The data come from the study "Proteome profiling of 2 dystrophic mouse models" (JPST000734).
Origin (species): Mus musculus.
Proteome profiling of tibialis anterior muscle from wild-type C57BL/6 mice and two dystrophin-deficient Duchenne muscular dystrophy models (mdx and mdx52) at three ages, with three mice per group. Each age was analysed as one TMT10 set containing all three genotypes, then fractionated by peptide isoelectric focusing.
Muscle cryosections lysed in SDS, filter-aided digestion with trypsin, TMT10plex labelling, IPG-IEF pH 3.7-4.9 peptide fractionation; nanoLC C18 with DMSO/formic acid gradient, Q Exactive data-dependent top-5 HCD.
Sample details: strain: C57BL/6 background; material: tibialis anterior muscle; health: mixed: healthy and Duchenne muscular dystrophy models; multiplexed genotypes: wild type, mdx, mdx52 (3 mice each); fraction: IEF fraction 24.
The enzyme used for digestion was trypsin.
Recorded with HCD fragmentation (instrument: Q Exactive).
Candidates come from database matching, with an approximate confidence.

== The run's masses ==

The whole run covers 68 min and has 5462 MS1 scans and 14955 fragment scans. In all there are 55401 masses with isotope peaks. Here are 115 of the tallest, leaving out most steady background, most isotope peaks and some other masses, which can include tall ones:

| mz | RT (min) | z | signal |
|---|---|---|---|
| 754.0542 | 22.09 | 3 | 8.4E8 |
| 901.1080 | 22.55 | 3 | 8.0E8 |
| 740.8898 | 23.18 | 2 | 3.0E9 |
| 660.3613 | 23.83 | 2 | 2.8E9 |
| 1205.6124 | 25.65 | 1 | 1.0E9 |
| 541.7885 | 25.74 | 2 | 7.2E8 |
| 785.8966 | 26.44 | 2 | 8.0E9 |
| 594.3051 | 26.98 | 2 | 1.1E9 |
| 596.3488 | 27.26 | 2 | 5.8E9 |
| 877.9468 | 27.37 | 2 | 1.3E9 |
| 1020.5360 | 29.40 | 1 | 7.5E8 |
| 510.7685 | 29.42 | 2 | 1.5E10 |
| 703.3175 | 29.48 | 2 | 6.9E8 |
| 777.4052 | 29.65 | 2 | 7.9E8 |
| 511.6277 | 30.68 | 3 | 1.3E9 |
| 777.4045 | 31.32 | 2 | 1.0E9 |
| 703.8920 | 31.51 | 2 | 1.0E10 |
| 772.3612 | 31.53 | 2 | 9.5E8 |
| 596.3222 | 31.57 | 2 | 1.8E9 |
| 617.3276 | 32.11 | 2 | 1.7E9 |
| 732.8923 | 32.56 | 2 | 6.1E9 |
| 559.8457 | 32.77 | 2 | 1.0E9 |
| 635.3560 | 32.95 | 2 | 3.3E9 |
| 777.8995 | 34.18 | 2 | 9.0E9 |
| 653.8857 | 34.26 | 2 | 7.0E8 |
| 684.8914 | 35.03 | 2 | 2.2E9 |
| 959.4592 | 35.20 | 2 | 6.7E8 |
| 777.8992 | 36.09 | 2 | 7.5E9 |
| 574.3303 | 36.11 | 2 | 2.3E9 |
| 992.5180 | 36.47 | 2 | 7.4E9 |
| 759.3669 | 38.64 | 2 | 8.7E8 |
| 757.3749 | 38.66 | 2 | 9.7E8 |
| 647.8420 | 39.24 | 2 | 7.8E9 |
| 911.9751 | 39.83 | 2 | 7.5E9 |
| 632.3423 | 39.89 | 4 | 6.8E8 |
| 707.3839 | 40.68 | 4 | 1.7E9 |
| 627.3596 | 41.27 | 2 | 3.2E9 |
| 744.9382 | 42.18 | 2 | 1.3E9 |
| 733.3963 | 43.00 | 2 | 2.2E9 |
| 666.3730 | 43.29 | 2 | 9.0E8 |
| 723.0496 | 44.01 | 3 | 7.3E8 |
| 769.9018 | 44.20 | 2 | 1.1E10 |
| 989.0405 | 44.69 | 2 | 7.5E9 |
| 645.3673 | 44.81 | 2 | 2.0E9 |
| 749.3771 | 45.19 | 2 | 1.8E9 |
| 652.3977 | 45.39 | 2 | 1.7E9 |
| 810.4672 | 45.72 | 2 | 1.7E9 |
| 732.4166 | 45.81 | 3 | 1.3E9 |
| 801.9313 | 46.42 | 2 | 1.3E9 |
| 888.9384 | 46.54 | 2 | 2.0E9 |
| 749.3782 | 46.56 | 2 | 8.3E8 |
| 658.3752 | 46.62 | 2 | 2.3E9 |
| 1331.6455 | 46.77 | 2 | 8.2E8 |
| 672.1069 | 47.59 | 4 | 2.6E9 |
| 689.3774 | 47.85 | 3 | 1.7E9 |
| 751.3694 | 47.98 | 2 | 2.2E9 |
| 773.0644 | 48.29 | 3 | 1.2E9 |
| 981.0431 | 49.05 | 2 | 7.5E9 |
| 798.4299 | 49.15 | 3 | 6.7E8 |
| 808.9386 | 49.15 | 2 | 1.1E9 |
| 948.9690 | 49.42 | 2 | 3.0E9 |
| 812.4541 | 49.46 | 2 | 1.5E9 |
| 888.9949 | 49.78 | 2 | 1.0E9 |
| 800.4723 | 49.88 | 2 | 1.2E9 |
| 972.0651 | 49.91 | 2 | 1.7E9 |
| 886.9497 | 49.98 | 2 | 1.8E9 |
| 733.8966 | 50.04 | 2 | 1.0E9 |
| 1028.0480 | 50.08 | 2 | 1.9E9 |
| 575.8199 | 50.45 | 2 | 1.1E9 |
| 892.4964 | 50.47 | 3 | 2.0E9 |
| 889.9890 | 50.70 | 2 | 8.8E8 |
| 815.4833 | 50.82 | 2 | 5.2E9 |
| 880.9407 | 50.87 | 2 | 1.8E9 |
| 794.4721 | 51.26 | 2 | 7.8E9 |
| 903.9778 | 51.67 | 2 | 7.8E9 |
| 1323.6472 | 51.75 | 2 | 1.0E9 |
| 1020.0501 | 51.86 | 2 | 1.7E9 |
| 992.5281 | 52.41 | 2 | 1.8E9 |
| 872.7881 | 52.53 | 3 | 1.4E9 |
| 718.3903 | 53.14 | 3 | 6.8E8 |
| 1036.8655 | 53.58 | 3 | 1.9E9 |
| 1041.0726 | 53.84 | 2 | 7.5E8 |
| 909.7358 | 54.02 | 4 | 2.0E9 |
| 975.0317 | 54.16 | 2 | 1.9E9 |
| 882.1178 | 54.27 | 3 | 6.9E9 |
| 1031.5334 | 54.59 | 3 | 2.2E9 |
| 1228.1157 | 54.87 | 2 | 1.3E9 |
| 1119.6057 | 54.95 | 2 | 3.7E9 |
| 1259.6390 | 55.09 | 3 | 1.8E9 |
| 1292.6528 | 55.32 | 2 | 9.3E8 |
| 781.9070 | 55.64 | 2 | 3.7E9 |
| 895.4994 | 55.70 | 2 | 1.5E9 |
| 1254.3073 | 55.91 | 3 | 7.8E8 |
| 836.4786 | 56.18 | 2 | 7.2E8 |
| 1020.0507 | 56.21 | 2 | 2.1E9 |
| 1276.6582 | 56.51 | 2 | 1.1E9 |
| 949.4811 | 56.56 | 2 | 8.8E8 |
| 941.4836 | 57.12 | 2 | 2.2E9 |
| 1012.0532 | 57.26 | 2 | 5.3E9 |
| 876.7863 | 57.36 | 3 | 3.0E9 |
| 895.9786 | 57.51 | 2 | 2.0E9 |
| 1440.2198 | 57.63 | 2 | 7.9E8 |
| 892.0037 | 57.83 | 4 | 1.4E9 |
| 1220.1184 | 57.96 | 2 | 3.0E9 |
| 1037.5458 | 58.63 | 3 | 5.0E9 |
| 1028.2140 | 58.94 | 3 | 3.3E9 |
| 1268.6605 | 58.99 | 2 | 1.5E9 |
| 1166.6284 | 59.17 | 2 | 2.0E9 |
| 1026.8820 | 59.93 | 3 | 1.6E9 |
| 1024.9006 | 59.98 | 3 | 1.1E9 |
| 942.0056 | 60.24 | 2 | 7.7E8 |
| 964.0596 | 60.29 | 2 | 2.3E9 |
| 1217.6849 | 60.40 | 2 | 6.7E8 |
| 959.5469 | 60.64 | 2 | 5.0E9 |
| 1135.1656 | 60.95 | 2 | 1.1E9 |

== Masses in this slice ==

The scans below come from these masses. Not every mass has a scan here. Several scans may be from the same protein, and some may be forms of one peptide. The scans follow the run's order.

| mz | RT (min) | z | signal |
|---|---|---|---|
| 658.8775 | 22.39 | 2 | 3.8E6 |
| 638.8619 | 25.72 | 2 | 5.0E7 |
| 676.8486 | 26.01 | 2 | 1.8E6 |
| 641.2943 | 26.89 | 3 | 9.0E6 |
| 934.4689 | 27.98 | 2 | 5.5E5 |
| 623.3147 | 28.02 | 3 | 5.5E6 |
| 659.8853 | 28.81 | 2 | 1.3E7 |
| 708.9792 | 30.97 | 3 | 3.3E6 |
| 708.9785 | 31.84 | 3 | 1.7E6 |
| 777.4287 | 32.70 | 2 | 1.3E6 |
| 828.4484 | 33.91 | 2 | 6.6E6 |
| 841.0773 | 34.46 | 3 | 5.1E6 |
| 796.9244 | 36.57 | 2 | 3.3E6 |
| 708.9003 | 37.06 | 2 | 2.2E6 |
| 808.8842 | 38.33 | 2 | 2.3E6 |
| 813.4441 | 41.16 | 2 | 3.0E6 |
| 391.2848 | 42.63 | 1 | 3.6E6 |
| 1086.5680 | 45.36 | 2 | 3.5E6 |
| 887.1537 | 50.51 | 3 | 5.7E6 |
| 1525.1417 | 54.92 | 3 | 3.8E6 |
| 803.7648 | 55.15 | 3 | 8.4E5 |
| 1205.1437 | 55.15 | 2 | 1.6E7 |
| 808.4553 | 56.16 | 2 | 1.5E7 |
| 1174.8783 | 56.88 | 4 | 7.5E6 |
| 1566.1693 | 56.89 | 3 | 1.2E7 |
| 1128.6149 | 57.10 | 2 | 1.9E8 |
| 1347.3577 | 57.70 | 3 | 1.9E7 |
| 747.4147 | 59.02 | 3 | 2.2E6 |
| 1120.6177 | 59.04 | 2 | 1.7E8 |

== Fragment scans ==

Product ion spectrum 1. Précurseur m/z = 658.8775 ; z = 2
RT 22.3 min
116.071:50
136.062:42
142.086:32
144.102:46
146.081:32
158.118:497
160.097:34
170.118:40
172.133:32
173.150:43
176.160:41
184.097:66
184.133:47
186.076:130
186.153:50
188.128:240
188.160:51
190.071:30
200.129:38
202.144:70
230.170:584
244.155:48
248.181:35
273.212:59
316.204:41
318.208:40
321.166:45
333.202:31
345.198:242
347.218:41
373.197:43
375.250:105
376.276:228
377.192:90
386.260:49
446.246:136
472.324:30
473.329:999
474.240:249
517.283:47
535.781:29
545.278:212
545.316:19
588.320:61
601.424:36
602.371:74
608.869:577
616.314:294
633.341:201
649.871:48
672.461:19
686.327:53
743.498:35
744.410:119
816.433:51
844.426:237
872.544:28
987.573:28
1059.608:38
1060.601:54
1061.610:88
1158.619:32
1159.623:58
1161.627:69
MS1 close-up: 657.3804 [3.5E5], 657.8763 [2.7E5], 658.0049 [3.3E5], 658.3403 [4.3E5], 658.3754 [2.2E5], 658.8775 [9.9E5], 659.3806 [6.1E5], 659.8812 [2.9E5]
Candidate sequences:
1) (+229.16)-DEAAK(+100.02)PK(+229.16) (prob. 90%)
Peaks accounted for:
376.276	y1 +K(+229.16)
473.329	y2 +P
345.198	b1 +(+229.16)-D
474.240	b2 +E
545.278	b3 +A
616.314	b4 +A
844.426	b5 +K(+100.02)
446.246	a2
517.283	a3
588.320	a4
816.433	a5
649.871	prec-H2O++
230.170	intact tag

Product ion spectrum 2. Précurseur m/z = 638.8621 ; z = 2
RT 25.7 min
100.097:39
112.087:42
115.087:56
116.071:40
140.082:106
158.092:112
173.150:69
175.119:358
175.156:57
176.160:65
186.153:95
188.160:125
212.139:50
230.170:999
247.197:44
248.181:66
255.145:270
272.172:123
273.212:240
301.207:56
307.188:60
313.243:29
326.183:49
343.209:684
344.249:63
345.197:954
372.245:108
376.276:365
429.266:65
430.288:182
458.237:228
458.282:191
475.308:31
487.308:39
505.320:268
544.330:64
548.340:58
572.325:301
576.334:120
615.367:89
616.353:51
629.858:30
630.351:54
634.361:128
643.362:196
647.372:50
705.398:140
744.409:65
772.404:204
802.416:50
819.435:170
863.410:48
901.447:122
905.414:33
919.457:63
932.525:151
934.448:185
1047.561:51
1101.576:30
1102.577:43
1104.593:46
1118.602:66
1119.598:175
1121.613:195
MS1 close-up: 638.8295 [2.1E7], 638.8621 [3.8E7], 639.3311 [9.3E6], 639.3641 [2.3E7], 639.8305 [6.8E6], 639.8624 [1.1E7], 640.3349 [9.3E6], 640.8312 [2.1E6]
Candidate sequences:
1) (+229.16)-DINAEEK(+229.16) (prob. 98%)
Peaks accounted for:
376.276	y1 +K(+229.16)
505.320	y2 +E
634.361	y3 +E
705.398	y4 +A
819.435	y5 +N
932.525	y6 +I
345.197	b1 +(+229.16)-D
458.282	b2 +I
572.325	b3 +N
643.362	b4 +A
772.404	b5 +E
901.447	b6 +E
487.308	y2-H2O
616.353	y3-H2O
802.416	y5-NH3
430.288	a2
544.330	a3
615.367	a4
744.409	a5
629.858	prec-H2O++
630.351	prec-NH3++
230.170	intact tag

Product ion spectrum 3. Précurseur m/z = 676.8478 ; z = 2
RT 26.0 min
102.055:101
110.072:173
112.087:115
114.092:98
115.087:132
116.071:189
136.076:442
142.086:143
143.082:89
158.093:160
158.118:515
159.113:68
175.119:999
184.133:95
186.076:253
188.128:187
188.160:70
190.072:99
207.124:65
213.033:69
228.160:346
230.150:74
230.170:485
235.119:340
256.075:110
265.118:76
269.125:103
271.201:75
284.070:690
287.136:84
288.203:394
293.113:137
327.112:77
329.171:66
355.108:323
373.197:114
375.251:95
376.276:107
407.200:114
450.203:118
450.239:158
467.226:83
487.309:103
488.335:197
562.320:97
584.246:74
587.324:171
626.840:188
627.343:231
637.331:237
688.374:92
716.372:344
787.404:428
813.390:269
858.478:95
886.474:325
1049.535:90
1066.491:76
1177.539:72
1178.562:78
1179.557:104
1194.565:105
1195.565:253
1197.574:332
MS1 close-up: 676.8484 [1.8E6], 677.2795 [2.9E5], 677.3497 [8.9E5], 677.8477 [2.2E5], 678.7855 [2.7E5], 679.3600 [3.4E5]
Candidate sequences:
1) (+229.16)-EK(+100.02)EAVYER (prob. 90%)
Peaks accounted for:
175.119	y1 +R
467.226	y3 +YE
637.331	y5 +AV
587.324	b2 +(+229.16)-EK(+100.02)
716.372	b3 +E
787.404	b4 +A
886.474	b5 +V
1049.535	b6 +Y
158.093	y1-NH3
287.136	y2-NH3
450.203	y3-NH3
688.374	a3
858.478	a5
102.055	Imm-E
112.087	Imm-R-NH3
136.076	Imm-Y
230.170	intact tag

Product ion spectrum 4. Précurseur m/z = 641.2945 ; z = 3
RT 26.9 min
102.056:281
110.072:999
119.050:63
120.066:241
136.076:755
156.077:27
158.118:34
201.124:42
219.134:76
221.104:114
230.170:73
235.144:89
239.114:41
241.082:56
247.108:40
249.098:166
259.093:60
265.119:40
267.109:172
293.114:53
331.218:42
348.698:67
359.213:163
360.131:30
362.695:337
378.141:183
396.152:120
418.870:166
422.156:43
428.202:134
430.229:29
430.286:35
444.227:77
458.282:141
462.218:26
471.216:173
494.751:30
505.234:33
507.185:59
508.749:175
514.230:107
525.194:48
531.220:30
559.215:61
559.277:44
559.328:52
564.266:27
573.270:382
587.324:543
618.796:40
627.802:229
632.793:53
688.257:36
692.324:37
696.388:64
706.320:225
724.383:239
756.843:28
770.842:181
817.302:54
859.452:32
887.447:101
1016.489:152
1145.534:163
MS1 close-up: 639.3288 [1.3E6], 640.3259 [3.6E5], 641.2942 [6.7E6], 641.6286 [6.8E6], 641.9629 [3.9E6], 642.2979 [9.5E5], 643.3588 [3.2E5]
Candidate sequences:
1) (+229.16)-EVEHYEEHEEYVT (prob. 99%)
Peaks accounted for:
120.066	y1 +T
219.134	y2 +V
359.213	b1 +(+229.16)-E
458.282	b2 +V
587.324	b3 +E
724.383	b4 +H
362.695	b4++
887.447	b5 +Y
444.227	b5++
1016.489	b6 +E
508.749	b6++
1145.534	b7 +E
573.270	b7++
706.320	b9++ +HE
770.842	b10++ +E
102.056	y1-H2O
201.124	y2-H2O
564.266	b7-H2O++
632.793	b8-H2O++
331.218	a1
430.286	a2
559.328	a3
696.388	a4
859.452	a5
239.114	internal-EH-CO
241.082	internal-EE-H2O
249.098	internal-EH-H2O
259.093	internal-EE
265.119	internal-YE-CO
267.109	internal-EH
293.114	internal-YE
378.141	internal-EEH-H2O
396.152	internal-EEH
422.156	internal-YEE
525.194	internal-EEHE
559.215	internal-EHYE
110.072	Imm-H
136.076	Imm-Y
230.170	intact tag

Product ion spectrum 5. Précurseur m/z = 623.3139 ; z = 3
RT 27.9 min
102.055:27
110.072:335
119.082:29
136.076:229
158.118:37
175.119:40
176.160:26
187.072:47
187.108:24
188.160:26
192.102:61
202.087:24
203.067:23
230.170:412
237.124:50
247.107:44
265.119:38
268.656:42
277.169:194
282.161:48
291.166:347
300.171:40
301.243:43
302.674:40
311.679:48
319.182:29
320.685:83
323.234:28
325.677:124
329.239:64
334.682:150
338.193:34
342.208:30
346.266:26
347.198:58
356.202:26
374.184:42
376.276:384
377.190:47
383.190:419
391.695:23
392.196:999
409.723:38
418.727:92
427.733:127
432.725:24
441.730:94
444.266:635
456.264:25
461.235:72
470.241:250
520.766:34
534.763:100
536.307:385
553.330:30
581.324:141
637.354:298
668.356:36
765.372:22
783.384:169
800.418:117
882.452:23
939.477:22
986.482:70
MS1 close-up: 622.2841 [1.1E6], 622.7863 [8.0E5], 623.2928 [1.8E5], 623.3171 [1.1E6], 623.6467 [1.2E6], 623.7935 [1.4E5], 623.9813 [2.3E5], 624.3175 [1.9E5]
Candidate sequences:
1) (+229.16)-VDHSDVGEYTC(+57.02)K(+229.16) (prob. 99%)
Peaks accounted for:
376.276	y1 +K(+229.16)
536.307	y2 +C(+57.02)
268.656	y2++
637.354	y3 +T
319.182	y3++
800.418	y4 +Y
986.482	y6 +GE
329.239	b1 +(+229.16)-V
444.266	b2 +D
581.324	b3 +H
291.166	b3++
668.356	b4 +S
334.682	b4++
783.384	b5 +D
392.196	b5++
882.452	b6 +V
441.730	b6++
939.477	b7 +G
470.241	b7++
534.763	b8++ +E
282.161	b3-H2O++
325.677	b4-H2O++
765.372	b5-H2O
383.190	b5-H2O++
432.725	b6-H2O++
461.235	b7-H2O++
301.243	a1
553.330	a3
187.072	internal-GE
203.067	internal-SD
237.124	internal-YT-CO
247.107	internal-YT-H2O
265.119	internal-YT
102.055	Imm-E
110.072	Imm-H
136.076	Imm-Y
230.170	intact tag

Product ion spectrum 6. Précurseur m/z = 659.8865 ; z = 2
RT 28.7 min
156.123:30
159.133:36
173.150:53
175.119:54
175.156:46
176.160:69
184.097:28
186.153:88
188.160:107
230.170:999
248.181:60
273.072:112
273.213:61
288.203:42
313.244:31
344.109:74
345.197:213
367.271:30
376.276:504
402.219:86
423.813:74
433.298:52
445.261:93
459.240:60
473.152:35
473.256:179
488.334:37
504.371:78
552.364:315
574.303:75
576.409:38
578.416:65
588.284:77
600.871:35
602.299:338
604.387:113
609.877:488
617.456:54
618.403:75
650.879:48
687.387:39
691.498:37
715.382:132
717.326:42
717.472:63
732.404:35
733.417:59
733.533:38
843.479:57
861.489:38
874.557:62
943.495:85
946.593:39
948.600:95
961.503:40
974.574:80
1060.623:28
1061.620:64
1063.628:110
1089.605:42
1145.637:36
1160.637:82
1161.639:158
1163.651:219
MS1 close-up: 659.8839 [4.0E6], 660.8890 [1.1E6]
Candidate sequences:
1) (+229.16)-DGAEIK(+100.02)K(+229.16) (prob. 90%)
Peaks accounted for:
376.276	y1 +K(+229.16)
604.387	y2 +K(+100.02)
717.472	y3 +I
974.574	y6 +GAE
345.197	b1 +(+229.16)-D
402.219	b2 +G
473.256	b3 +A
602.299	b4 +E
715.382	b5 +I
943.495	b6 +K(+100.02)
445.261	a3
574.303	a4
687.387	a5
650.879	prec-H2O++
230.170	intact tag

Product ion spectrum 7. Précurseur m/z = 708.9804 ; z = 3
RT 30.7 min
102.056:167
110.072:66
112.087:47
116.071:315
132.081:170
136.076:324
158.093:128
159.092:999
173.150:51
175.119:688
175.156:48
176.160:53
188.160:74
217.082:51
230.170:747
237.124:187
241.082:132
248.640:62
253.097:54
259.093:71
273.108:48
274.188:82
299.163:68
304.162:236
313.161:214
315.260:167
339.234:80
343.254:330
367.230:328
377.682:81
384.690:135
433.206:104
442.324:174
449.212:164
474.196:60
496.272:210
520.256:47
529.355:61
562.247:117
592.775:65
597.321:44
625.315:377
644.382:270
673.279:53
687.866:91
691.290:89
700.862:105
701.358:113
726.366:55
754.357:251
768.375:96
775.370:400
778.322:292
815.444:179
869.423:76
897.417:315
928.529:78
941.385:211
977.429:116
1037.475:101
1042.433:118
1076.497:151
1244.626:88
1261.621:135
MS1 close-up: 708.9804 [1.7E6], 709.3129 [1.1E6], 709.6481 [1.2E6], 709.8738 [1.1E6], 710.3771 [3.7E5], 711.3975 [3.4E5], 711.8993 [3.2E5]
Candidate sequences:
1) (+229.16)-HEEEE(+14.02)WTYSEEEER (prob. 45%)
2) (+229.16)-HEEE(+14.02)EWTYSEEEER (prob. 40%)
Peaks accounted for (first sequence):
175.119	y1 +R
304.162	y2 +E
433.206	y3 +E
562.247	y4 +E
691.290	y5 +E
778.322	y6 +S
941.385	y7 +Y
1042.433	y8 +T
367.230	b1 +(+229.16)-H
496.272	b2 +E
248.640	b2++
625.315	b3 +E
313.161	b3++
754.357	b4 +E
377.682	b4++
897.417	b5 +E(+14.02)
449.212	b5++
592.775	b7++ +WT
158.093	y1-NH3
673.279	y5-H2O
339.234	a1
597.321	a3
726.366	a4
869.423	a5
217.082	internal-SE
241.082	internal-EE-H2O
259.093	internal-EE
273.108	internal-EE(+14.02)
102.056	Imm-E
110.072	Imm-H
112.087	Imm-R-NH3
136.076	Imm-Y
159.092	Imm-W
230.170	intact tag

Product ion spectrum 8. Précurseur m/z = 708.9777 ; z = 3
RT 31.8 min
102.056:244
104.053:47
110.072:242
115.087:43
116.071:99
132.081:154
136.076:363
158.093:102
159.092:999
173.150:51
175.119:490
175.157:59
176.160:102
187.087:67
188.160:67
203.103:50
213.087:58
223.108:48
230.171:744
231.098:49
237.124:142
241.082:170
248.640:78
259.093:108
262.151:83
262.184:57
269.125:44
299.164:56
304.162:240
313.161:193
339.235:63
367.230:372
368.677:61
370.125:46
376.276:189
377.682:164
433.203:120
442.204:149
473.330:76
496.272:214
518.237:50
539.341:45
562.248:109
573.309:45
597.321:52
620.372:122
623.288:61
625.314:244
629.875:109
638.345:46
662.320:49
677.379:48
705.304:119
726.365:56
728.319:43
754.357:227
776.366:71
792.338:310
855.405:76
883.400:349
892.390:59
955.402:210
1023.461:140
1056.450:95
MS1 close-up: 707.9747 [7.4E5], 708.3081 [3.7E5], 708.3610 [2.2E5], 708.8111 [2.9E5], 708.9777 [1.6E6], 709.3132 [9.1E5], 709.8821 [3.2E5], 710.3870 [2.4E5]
Candidate sequences:
1) (+229.16)-HEEEEWTYSE(+14.02)EEER (prob. 85%)
2) (+229.16)-HEEEEWTYSEE(+14.02)EER (prob. 5%)
Peaks accounted for (first sequence):
175.119	y1 +R
304.162	y2 +E
433.203	y3 +E
562.248	y4 +E
705.304	y5 +E(+14.02)
792.338	y6 +S
955.402	y7 +Y
1056.450	y8 +T
367.230	b1 +(+229.16)-H
496.272	b2 +E
248.640	b2++
625.314	b3 +E
313.161	b3++
754.357	b4 +E
377.682	b4++
883.400	b5 +E
442.204	b5++
158.093	y1-NH3
368.677	b4-H2O++
339.235	a1
597.321	a3
726.365	a4
855.405	a5
203.103	internal-SE(+14.02)-CO
213.087	internal-SE(+14.02)-H2O
231.098	internal-SE(+14.02)
241.082	internal-EE-H2O
259.093	internal-EE
102.056	Imm-E
110.072	Imm-H
136.076	Imm-Y
159.092	Imm-W
230.171	intact tag

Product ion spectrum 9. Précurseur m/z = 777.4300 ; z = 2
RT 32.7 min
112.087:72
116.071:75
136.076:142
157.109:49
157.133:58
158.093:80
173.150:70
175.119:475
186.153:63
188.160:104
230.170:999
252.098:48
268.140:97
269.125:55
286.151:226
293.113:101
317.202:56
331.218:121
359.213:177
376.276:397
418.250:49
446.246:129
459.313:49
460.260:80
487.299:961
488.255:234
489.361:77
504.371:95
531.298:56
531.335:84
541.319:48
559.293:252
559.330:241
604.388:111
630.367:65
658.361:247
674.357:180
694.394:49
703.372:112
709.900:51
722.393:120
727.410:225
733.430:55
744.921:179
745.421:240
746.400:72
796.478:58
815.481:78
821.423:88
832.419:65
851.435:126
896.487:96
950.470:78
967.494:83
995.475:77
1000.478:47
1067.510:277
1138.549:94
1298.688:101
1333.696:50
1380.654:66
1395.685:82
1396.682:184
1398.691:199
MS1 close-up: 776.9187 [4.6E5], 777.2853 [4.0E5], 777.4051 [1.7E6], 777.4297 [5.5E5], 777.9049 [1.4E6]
Candidate sequences:
1) (+229.16)-EEAVYEK(+100.02)K(+229.16) (prob. 90%)
Peaks accounted for:
376.276	y1 +K(+229.16)
604.388	y2 +K(+100.02)
733.430	y3 +E
896.487	y4 +Y
359.213	b1 +(+229.16)-E
488.255	b2 +E
559.293	b3 +A
658.361	b4 +V
821.423	b5 +Y
950.470	b6 +E
331.218	a1
460.260	a2
531.298	a3
630.367	a4
136.076	Imm-Y
230.170	intact tag

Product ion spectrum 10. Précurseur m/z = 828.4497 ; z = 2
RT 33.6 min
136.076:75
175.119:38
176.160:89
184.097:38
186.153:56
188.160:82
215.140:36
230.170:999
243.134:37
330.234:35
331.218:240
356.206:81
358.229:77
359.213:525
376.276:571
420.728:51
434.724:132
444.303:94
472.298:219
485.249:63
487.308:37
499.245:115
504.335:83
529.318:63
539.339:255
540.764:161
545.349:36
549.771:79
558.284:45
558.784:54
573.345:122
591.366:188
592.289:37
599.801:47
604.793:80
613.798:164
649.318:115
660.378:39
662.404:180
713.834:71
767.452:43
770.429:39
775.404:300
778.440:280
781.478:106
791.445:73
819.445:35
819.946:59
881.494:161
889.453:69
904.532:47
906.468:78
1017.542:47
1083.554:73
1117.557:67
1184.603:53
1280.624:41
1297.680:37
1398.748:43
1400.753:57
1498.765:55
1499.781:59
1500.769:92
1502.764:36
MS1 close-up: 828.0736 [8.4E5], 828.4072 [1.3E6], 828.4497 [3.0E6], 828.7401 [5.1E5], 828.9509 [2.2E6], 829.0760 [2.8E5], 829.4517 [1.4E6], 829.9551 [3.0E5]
Candidate sequences:
1) (+229.16)-ELTSDNK(+100.02)YK(+229.16) (prob. 90%)
Peaks accounted for:
376.276	y1 +K(+229.16)
539.339	y2 +Y
767.452	y3 +K(+100.02)
881.494	y4 +N
1083.554	y6 +SD
1184.603	y7 +T
1297.680	y8 +L
359.213	b1 +(+229.16)-E
472.298	b2 +L
573.345	b3 +T
660.378	b4 +S
775.404	b5 +D
889.453	b6 +N
1117.557	b7 +K(+100.02)
1280.624	b8 +Y
331.218	a1
444.303	a2
545.349	a3
819.445	prec-H2O++
215.140	internal-LT
136.076	Imm-Y
230.170	intact tag
819.946	prec-H2O++ M+1

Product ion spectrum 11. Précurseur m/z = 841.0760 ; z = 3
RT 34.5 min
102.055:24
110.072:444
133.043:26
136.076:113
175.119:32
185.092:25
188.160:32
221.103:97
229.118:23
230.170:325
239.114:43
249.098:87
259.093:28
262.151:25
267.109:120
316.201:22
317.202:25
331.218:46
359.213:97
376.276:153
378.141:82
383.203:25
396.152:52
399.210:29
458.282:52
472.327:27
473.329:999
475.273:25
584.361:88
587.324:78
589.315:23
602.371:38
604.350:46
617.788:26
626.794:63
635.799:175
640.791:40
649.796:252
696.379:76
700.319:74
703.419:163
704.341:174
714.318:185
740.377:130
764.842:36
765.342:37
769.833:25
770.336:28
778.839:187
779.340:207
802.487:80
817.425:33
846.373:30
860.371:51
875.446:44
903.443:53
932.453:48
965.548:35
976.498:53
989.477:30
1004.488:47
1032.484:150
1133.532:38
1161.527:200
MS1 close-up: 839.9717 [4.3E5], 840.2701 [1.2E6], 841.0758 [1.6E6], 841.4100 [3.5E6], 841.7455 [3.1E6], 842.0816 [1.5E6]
Against scan 4, this peptide measures about 599.34 Da heavier. The peaks in common include that scan's b1, b2 and b3.
Candidate sequences:
1) (+229.16)-EVEH(+15.99)YEEHEEYVTEPK(+229.16) (prob. 90%)
Peaks accounted for:
376.276	y1 +K(+229.16)
473.329	y2 +P
602.371	y3 +E
703.419	y4 +T
802.487	y5 +V
965.548	y6 +Y
359.213	b1 +(+229.16)-E
458.282	b2 +V
587.324	b3 +E
740.377	b4 +H(+15.99)
903.443	b5 +Y
1032.484	b6 +E
1161.527	b7 +E
649.796	b8++ +H
714.318	b9++ +E
778.839	b10++ +E
860.371	b11++ +Y
584.361	y3-H2O
640.791	b8-H2O++
769.833	b10-H2O++
331.218	a1
875.446	a5
1004.488	a6
1133.532	a7
229.118	internal-VE
239.114	internal-EH-CO
249.098	internal-EH-H2O
259.093	internal-EE
267.109	internal-EH
378.141	internal-EEH-H2O
396.152	internal-EEH
102.055	Imm-E
110.072	Imm-H
136.076	Imm-Y
230.170	intact tag
770.336	b10-H2O++ M+1
779.340	b10++ M+1

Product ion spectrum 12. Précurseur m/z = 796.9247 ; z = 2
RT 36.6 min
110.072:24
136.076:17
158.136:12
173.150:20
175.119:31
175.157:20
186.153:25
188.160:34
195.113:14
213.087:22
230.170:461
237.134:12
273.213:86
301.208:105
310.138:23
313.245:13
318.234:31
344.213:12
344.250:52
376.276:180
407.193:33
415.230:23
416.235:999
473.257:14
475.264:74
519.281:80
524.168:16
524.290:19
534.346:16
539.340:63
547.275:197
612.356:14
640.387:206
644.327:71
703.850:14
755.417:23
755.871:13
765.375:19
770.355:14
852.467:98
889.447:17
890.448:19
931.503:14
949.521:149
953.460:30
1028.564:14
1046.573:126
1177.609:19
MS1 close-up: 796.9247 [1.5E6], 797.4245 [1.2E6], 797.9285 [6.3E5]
Candidate sequences:
1) (+229.16)-ADMPPPDTYK(+229.16) (prob. 99%)
Peaks accounted for:
376.276	y1 +K(+229.16)
539.340	y2 +Y
640.387	y3 +T
755.417	y4 +D
852.467	y5 +P
949.521	y6 +P
475.264	y6++
1046.573	y7 +P
1177.609	y8 +M
301.208	b1 +(+229.16)-A
416.235	b2 +D
547.275	b3 +M
644.327	b4 +P
953.460	b7 +PPD
931.503	y6-H2O
1028.564	y7-H2O
273.213	a1
519.281	a3
195.113	internal-PP
213.087	internal-PD
310.138	internal-PPD
407.193	internal-PPPD
136.076	Imm-Y
230.170	intact tag

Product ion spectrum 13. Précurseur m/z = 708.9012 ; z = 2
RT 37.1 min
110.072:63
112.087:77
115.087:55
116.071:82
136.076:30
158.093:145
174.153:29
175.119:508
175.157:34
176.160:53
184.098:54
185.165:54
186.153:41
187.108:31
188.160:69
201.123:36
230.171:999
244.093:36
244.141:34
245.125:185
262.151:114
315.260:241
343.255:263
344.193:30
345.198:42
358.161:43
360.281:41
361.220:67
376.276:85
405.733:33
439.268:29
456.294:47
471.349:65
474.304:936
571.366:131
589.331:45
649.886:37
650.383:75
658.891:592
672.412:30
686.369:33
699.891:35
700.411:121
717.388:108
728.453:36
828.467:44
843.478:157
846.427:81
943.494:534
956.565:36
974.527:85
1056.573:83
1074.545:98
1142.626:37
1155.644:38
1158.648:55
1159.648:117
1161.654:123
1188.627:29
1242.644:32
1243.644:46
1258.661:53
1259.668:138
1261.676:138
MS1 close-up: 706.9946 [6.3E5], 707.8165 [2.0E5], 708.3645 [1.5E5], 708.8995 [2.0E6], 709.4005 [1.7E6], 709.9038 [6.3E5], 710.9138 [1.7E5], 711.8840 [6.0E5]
Candidate sequences:
1) (+229.16)-IK(+100.02)EQDLVSR (prob. 90%)
Peaks accounted for:
175.119	y1 +R
262.151	y2 +S
361.220	y3 +V
474.304	y4 +L
589.331	y5 +D
717.388	y6 +Q
846.427	y7 +E
1074.545	y8 +K(+100.02)
343.255	b1 +(+229.16)-I
571.366	b2 +K(+100.02)
700.411	b3 +E
828.467	b4 +Q
943.494	b5 +D
1056.573	b6 +L
1155.644	b7 +V
158.093	y1-NH3
244.141	y2-H2O
245.125	y2-NH3
344.193	y3-NH3
456.294	y4-H2O
405.733	b4-H2O++
315.260	a1
672.412	a3
699.891	prec-H2O++
187.108	internal-VS
244.093	internal-QD
358.161	internal-K(+100.02)E
112.087	Imm-R-NH3
230.171	intact tag

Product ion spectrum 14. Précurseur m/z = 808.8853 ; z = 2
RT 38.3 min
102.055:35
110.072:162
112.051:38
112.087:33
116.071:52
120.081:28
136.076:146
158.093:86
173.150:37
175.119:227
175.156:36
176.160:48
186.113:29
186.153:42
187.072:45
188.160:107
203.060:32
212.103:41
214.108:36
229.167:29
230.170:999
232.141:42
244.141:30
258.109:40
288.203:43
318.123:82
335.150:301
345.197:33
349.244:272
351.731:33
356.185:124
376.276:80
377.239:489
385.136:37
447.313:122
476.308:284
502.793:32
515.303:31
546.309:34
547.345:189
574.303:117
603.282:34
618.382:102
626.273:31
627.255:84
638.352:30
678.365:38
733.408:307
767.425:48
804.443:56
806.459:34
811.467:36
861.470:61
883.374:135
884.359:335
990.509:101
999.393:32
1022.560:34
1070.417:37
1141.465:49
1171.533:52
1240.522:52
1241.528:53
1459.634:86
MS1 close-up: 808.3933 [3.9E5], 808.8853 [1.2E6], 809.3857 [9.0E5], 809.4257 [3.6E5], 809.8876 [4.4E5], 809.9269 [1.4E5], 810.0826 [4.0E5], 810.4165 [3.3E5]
Candidate sequences:
1) (+229.16)-FVAADAGEYQ(+0.98)C(+57.02)R (prob. 98%)
Peaks accounted for:
175.119	y1 +R
335.150	y2 +C(+57.02)
627.255	y4 +YQ(+0.98)
884.359	y7 +AGE
999.393	y8 +D
1070.417	y9 +A
1141.465	y10 +A
1240.522	y11 +V
377.239	b1 +(+229.16)-F
476.308	b2 +V
547.345	b3 +A
618.382	b4 +A
733.408	b5 +D
804.443	b6 +A
861.470	b7 +G
990.509	b8 +E
158.093	y1-NH3
318.123	y2-NH3
349.244	a1
187.072	internal-AD
258.109	internal-AAD
102.055	Imm-E
112.087	Imm-R-NH3
120.081	Imm-F
136.076	Imm-Y
230.170	intact tag
1241.528	y11 M+1

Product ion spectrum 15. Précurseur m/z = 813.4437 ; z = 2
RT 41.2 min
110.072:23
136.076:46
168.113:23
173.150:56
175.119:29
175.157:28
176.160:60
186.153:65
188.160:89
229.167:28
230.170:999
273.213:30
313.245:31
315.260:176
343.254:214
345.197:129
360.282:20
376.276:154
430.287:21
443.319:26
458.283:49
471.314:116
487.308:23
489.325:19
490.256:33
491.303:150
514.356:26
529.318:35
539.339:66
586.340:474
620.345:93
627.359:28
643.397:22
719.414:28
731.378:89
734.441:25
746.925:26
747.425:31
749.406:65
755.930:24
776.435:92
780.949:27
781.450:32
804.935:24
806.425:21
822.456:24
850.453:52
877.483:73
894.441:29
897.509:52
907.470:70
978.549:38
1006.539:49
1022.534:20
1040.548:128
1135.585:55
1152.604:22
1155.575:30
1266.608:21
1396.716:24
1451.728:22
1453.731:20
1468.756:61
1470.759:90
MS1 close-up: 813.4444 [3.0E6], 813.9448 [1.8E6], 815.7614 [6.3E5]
Candidate sequences:
1) (+229.16)-LQDYTGVEK(+229.16)D (prob. 99%)
Peaks accounted for:
491.303	y2 +K(+229.16)D
620.345	y3 +E
719.414	y4 +V
776.435	y5 +G
877.483	y6 +T
1040.548	y7 +Y
1155.575	y8 +D
343.254	b1 +(+229.16)-L
471.314	b2 +Q
586.340	b3 +D
749.406	b4 +Y
850.453	b5 +T
907.470	b6 +G
1006.539	b7 +V
1135.585	b8 +E
746.925	b9++ +K(+229.16)
1022.534	y7-H2O
1266.608	y9-NH3
315.260	a1
443.319	a2
822.456	a5
978.549	a7
804.935	prec-NH3++
487.308	internal-EK(+229.16)
643.397	internal-GVEK(+229.16)
136.076	Imm-Y
230.170	intact tag
747.425	b9++ M+1

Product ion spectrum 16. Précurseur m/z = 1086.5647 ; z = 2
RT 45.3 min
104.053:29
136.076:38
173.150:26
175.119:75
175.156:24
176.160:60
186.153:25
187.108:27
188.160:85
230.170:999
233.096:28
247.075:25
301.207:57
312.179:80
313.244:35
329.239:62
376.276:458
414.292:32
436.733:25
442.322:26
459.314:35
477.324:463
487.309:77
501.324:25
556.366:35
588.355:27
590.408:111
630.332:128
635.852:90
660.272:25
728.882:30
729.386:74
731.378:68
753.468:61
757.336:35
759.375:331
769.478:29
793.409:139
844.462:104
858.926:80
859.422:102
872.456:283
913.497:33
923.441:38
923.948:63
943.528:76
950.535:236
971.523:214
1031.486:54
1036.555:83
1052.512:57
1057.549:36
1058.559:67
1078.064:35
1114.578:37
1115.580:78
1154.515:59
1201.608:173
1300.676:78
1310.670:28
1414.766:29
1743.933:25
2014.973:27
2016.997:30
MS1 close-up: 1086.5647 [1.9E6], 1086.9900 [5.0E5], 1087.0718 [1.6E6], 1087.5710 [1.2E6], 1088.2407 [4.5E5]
Candidate sequences:
1) (+229.16)-GDK(+100.02)ELVSGGSC(+57.02)YITK(+229.16) (prob. 90%)
Peaks accounted for:
376.276	y1 +K(+229.16)
477.324	y2 +T
590.408	y3 +I
753.468	y4 +Y
913.497	y5 +C(+57.02)
1057.549	y7 +GS
1114.578	y8 +G
1201.608	y9 +S
1300.676	y10 +V
630.332	b3 +(+229.16)-GDK(+100.02)
759.375	b4 +E
872.456	b5 +L
971.523	b6 +V
1058.559	b7 +S
1115.580	b8 +G
459.314	y2-H2O
731.378	a4
844.462	a5
943.528	a6
187.108	internal-VS
136.076	Imm-Y
230.170	intact tag

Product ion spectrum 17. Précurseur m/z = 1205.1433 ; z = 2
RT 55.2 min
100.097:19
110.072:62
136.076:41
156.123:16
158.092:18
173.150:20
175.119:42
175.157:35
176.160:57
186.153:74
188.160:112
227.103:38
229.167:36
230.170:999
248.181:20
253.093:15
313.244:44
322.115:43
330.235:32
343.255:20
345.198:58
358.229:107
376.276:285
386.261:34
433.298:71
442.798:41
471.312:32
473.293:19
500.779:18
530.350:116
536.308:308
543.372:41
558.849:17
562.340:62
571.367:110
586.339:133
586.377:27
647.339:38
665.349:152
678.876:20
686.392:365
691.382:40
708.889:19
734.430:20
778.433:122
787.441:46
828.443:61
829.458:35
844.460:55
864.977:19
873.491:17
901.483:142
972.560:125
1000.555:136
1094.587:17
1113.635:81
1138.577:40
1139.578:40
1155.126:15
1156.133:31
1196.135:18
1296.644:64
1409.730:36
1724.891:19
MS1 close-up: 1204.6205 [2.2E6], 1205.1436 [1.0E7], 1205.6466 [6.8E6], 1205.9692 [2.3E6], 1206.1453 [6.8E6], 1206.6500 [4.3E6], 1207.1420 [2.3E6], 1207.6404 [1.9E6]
Candidate sequences:
1) (+229.16)-LK(+100.02)DTGGVLGTSC(+57.02)ILEC(+57.02)K(+229.16) (prob. 90%)
Peaks accounted for:
376.276	y1 +K(+229.16)
536.308	y2 +C(+57.02)
665.349	y3 +E
778.433	y4 +L
1138.577	y7 +SC(+57.02)I
1296.644	y9 +GT
1409.730	y10 +L
343.255	b1 +(+229.16)-L
571.367	b2 +K(+100.02)
686.392	b3 +D
787.441	b4 +T
844.460	b5 +G
901.483	b6 +G
1000.555	b7 +V
1113.635	b8 +L
647.339	y3-H2O
543.372	a2
873.491	a6
972.560	a7
1196.135	prec-H2O++
230.170	intact tag
1139.578	y7 M+1

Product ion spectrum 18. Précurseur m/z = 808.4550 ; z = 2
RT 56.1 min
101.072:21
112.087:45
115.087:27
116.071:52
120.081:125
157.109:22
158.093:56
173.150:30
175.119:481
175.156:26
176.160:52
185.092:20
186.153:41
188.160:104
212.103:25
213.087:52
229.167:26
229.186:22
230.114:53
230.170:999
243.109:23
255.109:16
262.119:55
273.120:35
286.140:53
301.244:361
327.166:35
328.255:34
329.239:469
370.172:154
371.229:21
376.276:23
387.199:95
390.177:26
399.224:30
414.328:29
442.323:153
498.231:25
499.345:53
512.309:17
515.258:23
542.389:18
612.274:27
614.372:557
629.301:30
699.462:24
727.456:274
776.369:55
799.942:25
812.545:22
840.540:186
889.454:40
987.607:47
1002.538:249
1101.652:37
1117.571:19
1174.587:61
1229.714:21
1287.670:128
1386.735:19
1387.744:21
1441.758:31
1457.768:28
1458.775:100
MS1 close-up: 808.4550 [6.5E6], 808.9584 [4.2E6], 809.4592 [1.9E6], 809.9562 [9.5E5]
Candidate sequences:
1) (+229.16)-VLGDLIFNQPDR (prob. 99%)
Peaks accounted for:
175.119	y1 +R
387.199	y3 +PD
515.258	y4 +Q
629.301	y5 +N
776.369	y6 +F
889.454	y7 +I
1002.538	y8 +L
1117.571	y9 +D
1174.587	y10 +G
1287.670	y11 +L
329.239	b1 +(+229.16)-V
442.323	b2 +L
499.345	b3 +G
614.372	b4 +D
727.456	b5 +L
840.540	b6 +I
987.607	b7 +F
1101.652	b8 +N
1229.714	b9 +Q
157.109	y1-H2O
158.093	y1-NH3
273.120	y2-NH3
370.172	y3-NH3
498.231	y4-NH3
612.274	y5-NH3
301.244	a1
414.328	a2
699.462	a5
812.545	a6
799.942	prec-NH3++
185.092	internal-PD-CO
213.087	internal-PD
243.109	internal-NQ
262.119	internal-FN
286.140	internal-LGD
390.177	internal-FNQ
399.224	internal-LGDL
101.072	Imm-Q
112.087	Imm-R-NH3
120.081	Imm-F
230.170	intact tag

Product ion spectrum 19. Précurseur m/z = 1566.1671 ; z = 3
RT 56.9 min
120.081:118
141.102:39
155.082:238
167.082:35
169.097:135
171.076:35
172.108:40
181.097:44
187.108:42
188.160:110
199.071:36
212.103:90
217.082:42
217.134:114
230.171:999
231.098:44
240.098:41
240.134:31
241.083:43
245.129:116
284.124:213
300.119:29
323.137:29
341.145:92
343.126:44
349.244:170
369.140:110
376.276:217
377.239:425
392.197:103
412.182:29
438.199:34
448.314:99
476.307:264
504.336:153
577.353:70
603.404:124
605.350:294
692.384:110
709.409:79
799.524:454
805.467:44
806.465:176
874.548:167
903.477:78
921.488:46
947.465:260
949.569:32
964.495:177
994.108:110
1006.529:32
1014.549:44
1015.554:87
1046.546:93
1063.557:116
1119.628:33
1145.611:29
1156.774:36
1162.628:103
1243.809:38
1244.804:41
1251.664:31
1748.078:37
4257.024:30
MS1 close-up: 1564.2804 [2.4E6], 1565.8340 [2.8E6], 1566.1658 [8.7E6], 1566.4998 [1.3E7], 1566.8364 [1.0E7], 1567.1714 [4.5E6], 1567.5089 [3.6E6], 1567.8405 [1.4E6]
Candidate sequences:
1) (+229.16)-FVESRDVVMTDTSITEEQ(+0.98)AGPGEPAAPFFISK(+229.16)PVVQK(+229.16) as its M+1 isotope (prob. 55%)
2) (+229.16)-FVESRDVVMTDTSITEEQAGPGEPAAPFFISK(+229.16)PVVQK(+229.16) as its M+2 isotope (prob. 30%)
Peaks accounted for (first sequence):
376.276	y1 +K(+229.16)
504.336	y2 +Q
603.404	y3 +V
799.524	y5 +PV
1156.774	y6 +K(+229.16)
1243.809	y7 +S
1748.078	y11
874.548	y11++
994.108	y14++ +PAA
377.239	b1 +(+229.16)-F
476.307	b2 +V
605.350	b3 +E
692.384	b4 +S
947.465	b15-NH3++
349.244	a1
448.314	a2
577.353	a3
141.102	internal-PA-CO
155.082	internal-GP
169.097	internal-PA
199.071	internal-ES-H2O
212.103	internal-GPG
217.082	internal-ES
217.134	internal-PF-CO
231.098	internal-TE
240.134	internal-PAA
245.129	internal-PF
284.124	internal-PGE
341.145	internal-GPGE
392.197	internal-PFF
949.569	internal-PFFISK(+229.16)
120.081	Imm-F
230.171	intact tag
1244.804	y7 M+1

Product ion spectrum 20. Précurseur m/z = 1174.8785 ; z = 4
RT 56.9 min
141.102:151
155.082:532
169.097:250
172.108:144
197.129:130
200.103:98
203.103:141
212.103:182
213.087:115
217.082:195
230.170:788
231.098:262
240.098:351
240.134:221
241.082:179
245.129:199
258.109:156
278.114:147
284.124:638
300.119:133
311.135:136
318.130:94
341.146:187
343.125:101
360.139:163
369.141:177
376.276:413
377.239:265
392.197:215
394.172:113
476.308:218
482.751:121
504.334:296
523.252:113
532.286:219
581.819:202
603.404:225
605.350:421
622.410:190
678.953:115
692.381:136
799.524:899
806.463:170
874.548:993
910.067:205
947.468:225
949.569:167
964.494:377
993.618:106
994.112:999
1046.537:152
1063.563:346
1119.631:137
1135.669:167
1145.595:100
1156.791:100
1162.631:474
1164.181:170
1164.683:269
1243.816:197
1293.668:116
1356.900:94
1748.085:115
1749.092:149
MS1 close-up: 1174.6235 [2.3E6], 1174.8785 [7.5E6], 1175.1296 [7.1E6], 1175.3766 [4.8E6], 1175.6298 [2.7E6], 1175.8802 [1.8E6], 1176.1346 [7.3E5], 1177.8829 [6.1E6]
Candidate sequences:
1) (+229.16)-FVESRDVVMTDTSITEEQ(+0.98)AGPGEPAAPFFISK(+229.16)PVVQK(+229.16) as its M+1 isotope (prob. 45%)
2) (+229.16)-FVESRDVVMTDTSITEEQAGPGEPAAPFFISK(+229.16)PVVQK(+229.16) as its M+2 isotope (prob. 40%)
Peaks accounted for (first sequence):
376.276	y1 +K(+229.16)
504.334	y2 +Q
603.404	y3 +V
799.524	y5 +PV
1156.791	y6 +K(+229.16)
1243.816	y7 +S
622.410	y7++
1356.900	y8 +I
678.953	y8++
1748.085	y11 +PFF
874.548	y11++
910.067	y12++ +A
994.112	y14++ +PA
1135.669	y17++ +PGE
1164.181	y18++ +G
377.239	b1 +(+229.16)-F
476.308	b2 +V
605.350	b3 +E
692.381	b4 +S
141.102	internal-PA-CO
155.082	internal-GP
169.097	internal-PA
197.129	internal-PV
203.103	internal-TE-CO
212.103	internal-GPG
213.087	internal-TE-H2O
217.082	internal-ES
231.098	internal-TE
240.134	internal-PAA
245.129	internal-PF
258.109	internal-Q(+0.98)AG
284.124	internal-PGE
300.119	internal-TDT-H2O
318.130	internal-TDT
341.146	internal-GPGE
360.139	internal-TEE
392.197	internal-PFF
523.252	internal-PGEPAA
949.569	internal-PFFISK(+229.16)
230.170	intact tag
1164.683	y18++ M+1
1749.092	y11 M+1

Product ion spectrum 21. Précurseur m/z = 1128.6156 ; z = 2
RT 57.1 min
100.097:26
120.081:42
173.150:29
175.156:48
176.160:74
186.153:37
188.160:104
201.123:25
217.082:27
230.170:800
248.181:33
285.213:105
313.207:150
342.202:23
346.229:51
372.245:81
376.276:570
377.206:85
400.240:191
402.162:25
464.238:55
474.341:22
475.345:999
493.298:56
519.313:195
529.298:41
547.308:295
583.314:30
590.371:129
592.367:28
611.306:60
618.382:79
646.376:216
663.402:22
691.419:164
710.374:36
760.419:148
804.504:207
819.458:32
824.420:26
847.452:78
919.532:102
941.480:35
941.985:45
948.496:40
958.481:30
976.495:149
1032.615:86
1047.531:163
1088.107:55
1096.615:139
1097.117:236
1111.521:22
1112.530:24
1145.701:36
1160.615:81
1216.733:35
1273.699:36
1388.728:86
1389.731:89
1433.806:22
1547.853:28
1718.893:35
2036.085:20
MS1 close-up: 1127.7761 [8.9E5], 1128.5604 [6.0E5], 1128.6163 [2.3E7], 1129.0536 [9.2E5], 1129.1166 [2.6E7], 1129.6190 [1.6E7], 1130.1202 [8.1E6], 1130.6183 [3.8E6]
Candidate sequences:
1) (+229.16)-M(+15.99)SFVNSEAILDITDVK(+229.16) (prob. 99%)
Peaks accounted for:
376.276	y1 +K(+229.16)
475.345	y2 +V
590.371	y3 +D
691.419	y4 +T
804.504	y5 +I
919.532	y6 +D
1032.615	y7 +L
1145.701	y8 +I
1216.733	y9 +A
377.206	b1 +(+229.16)-M(+15.99)
464.238	b2 +S
611.306	b3 +F
710.374	b4 +V
824.420	b5 +N
1111.521	b8 +SEA
400.240	b2-CH4SO
547.308	b3-CH4SO
646.376	b4-CH4SO
760.419	b5-CH4SO
847.452	b6-CH4SO
976.495	b7-CH4SO
1047.531	b8-CH4SO
1160.615	b9-CH4SO
1273.699	b10-CH4SO
1388.728	b11-CH4SO
583.314	a3
1096.615	prec-CH4SO++
342.202	internal-ILD
402.162	internal-NSEA
120.081	Imm-F
230.170	intact tag
1097.117	prec-CH4SO++ M+1
1112.530	b8 M+1
1389.731	b11-CH4SO M+1

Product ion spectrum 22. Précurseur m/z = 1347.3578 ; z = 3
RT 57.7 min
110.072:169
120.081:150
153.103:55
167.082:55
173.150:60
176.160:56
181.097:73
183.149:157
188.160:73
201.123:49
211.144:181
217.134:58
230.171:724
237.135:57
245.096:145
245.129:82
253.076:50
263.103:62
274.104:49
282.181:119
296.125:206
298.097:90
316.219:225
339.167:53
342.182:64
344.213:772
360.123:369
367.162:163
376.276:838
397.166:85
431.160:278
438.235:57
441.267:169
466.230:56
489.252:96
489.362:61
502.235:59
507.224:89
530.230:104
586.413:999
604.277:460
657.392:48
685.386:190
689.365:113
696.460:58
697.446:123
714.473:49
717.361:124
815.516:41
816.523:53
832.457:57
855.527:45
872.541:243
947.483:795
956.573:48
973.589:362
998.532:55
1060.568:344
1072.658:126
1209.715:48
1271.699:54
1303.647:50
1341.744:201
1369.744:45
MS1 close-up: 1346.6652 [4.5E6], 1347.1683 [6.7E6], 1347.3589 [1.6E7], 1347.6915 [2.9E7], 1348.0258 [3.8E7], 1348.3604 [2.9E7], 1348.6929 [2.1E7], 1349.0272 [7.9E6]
Candidate sequences:
1) (+229.16)-NPPFFDIPLAPM(+15.99)DAVVGESADLEC(+57.02)HVTGTQPIK(+229.16) (prob. 99%)
Peaks accounted for:
376.276	y1 +K(+229.16)
489.362	y2 +I
586.413	y3 +P
714.473	y4 +Q
815.516	y5 +T
872.541	y6 +G
973.589	y7 +T
1072.658	y8 +V
1209.715	y9 +H
1369.744	y10 +C(+57.02)
344.213	b1 +(+229.16)-N
441.267	b2 +P
685.386	b4 +PF
832.457	b5 +F
947.483	b6 +D
1060.568	b7 +I
1341.744	b10 +PLA
696.460	y4-H2O
697.446	y4-NH3
316.219	a1
657.392	a4
183.149	internal-IP-CO
201.123	internal-VT
211.144	internal-IP
217.134	internal-PF-CO
237.135	internal-HV
245.096	internal-PM(+15.99)
245.129	internal-PF
263.103	internal-FD
274.104	internal-GES
282.181	internal-PLA
298.097	internal-C(+57.02)H
342.182	internal-PPF
360.123	internal-PM(+15.99)D
397.166	internal-C(+57.02)HV
431.160	internal-APM(+15.99)D
489.252	internal-PPFF
507.224	internal-PFFD
530.230	internal-PM(+15.99)DAV
604.277	internal-PPFFD
717.361	internal-PPFFDI
110.072	Imm-H
120.081	Imm-F
230.171	intact tag

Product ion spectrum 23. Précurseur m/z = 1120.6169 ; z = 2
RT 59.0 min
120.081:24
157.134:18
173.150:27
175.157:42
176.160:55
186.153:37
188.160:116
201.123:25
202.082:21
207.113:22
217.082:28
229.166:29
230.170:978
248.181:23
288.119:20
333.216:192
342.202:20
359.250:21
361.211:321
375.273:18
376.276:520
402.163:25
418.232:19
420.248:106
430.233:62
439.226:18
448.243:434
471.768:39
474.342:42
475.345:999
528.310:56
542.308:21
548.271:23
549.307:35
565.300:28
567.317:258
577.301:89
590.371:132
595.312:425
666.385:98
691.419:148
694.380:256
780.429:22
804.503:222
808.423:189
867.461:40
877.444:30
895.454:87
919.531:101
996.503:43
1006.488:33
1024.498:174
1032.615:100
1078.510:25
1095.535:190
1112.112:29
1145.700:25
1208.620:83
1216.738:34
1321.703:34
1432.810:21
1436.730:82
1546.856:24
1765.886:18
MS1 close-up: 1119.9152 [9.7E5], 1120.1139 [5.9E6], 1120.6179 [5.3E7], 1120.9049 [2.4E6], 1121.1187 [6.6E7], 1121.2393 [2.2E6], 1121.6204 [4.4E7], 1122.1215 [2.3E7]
Against scan 21, the neutral mass is about 16.00 Da lighter. The peaks in common include that scan's y2, y3, y4, y5, y6, y7, y8 and y9. Moved by the same mass: that scan's b1 to 361.211, b2 to 448.243, b3 to 595.312, b4 to 694.380, b5 to 808.423.
Candidate sequences:
1) (+229.16)-MSFVNSEAILDITDVK(+229.16) (prob. 99%)
Peaks accounted for:
376.276	y1 +K(+229.16)
475.345	y2 +V
590.371	y3 +D
691.419	y4 +T
804.503	y5 +I
919.531	y6 +D
1032.615	y7 +L
1145.700	y8 +I
1216.738	y9 +A
1432.810	y11 +SE
1546.856	y12 +N
361.211	b1 +(+229.16)-M
448.243	b2 +S
595.312	b3 +F
694.380	b4 +V
808.423	b5 +N
895.454	b6 +S
1024.498	b7 +E
1095.535	b8 +A
1208.620	b9 +I
1321.703	b10 +L
1436.730	b11 +D
1765.886	b14 +ITD
359.250	y1-NH3
430.233	b2-H2O
577.301	b3-H2O
877.444	b6-H2O
1006.488	b7-H2O
1078.510	b8-NH3
333.216	a1
420.248	a2
567.317	a3
666.385	a4
780.429	a5
867.461	a6
996.503	a7
1112.112	prec-NH3++
202.082	internal-NS
217.082	internal-SE
288.119	internal-SEA
342.202	internal-ILD
402.163	internal-NSEA
120.081	Imm-F
230.170	intact tag

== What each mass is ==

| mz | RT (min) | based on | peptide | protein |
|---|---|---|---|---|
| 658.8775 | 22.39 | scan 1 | (+229.16)-DEAAK(+100.02)PK(+229.16) | Ttn |
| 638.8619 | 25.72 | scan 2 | (+229.16)-DINAEEK(+229.16) | Ttn (or a close relative) |
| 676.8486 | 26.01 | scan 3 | (+229.16)-EK(+100.02)EAVYER | Ttn |
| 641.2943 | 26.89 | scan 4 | (+229.16)-EVEHYEEHEEYVT | Ttn |
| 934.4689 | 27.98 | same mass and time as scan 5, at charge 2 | (+229.16)-VDHSDVGEYTC(+57.02)K(+229.16) | Ttn |
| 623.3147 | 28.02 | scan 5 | (+229.16)-VDHSDVGEYTC(+57.02)K(+229.16) | Ttn |
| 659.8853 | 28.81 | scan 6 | (+229.16)-DGAEIK(+100.02)K(+229.16) | Ttn |
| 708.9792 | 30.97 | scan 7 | (+229.16)-HEEEE(+14.02)WTYSEEEER (site uncertain) | Ttn |
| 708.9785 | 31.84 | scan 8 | (+229.16)-HEEEEWTYSE(+14.02)EEER (site uncertain) | Ttn |
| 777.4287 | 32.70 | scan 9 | (+229.16)-EEAVYEK(+100.02)K(+229.16) | Ttn |
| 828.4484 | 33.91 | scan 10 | (+229.16)-ELTSDNK(+100.02)YK(+229.16) | Ttn |
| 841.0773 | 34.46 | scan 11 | (+229.16)-EVEH(+15.99)YEEHEEYVTEPK(+229.16) | Ttn |
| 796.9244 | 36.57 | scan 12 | (+229.16)-ADMPPPDTYK(+229.16) | Ttn |
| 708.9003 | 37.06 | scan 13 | (+229.16)-IK(+100.02)EQDLVSR | Ttn |
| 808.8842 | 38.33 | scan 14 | (+229.16)-FVAADAGEYQ(+0.98)C(+57.02)R | Ttn |
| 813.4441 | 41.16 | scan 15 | (+229.16)-LQDYTGVEK(+229.16)D | Ttn |
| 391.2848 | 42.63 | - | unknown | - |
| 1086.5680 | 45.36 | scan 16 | (+229.16)-GDK(+100.02)ELVSGGSC(+57.02)YITK(+229.16) | Ttn |
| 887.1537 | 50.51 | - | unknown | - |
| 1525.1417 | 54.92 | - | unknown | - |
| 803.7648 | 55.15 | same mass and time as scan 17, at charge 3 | (+229.16)-LK(+100.02)DTGGVLGTSC(+57.02)ILEC(+57.02)K(+229.16) | Ttn |
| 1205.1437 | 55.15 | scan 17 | (+229.16)-LK(+100.02)DTGGVLGTSC(+57.02)ILEC(+57.02)K(+229.16) | Ttn |
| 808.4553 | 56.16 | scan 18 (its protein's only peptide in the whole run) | (+229.16)-VLGDLIFNQPDR | Dcakd (rests on one peptide) |
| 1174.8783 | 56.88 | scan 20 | (+229.16)-FVESRDVVMTDTSITEEQ(+0.98)AGPGEPAAPFFISK(+229.16)PVVQK(+229.16) as its M+1 isotope (uncertain) | Ttn |
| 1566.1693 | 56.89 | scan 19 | (+229.16)-FVESRDVVMTDTSITEEQ(+0.98)AGPGEPAAPFFISK(+229.16)PVVQK(+229.16) as its M+1 isotope (uncertain) | Ttn |
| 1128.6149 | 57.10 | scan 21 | (+229.16)-M(+15.99)SFVNSEAILDITDVK(+229.16) | Ttn |
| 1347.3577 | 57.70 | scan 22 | (+229.16)-NPPFFDIPLAPM(+15.99)DAVVGESADLEC(+57.02)HVTGTQPIK(+229.16) | Ttn |
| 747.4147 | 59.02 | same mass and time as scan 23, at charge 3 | (+229.16)-MSFVNSEAILDITDVK(+229.16) | Ttn |
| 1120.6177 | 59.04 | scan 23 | (+229.16)-MSFVNSEAILDITDVK(+229.16) | Ttn |

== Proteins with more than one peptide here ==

- Scans 1, 2, 3, 4, 5, 6, 7, 8, 9, 10, 11, 12, 13, 14, 15, 16, 17, 19, 20, 21, 22 and 23: 19 peptides of Titin (Ttn, A2ASS6). These scans cover residues 621-629, 885-894, 1058-1094, 2983-2989, 4674-4689, 5130-5144, 5343-5354, 6694-6710, 7970-7981, 8513-8521, 9039-9071, 9939-9954, 10369-10382, 10649-10664, 12853-12859, 13813-13822 and 14198-14204 of its 35213 residues. 1 of the peptides could also come from a close relative.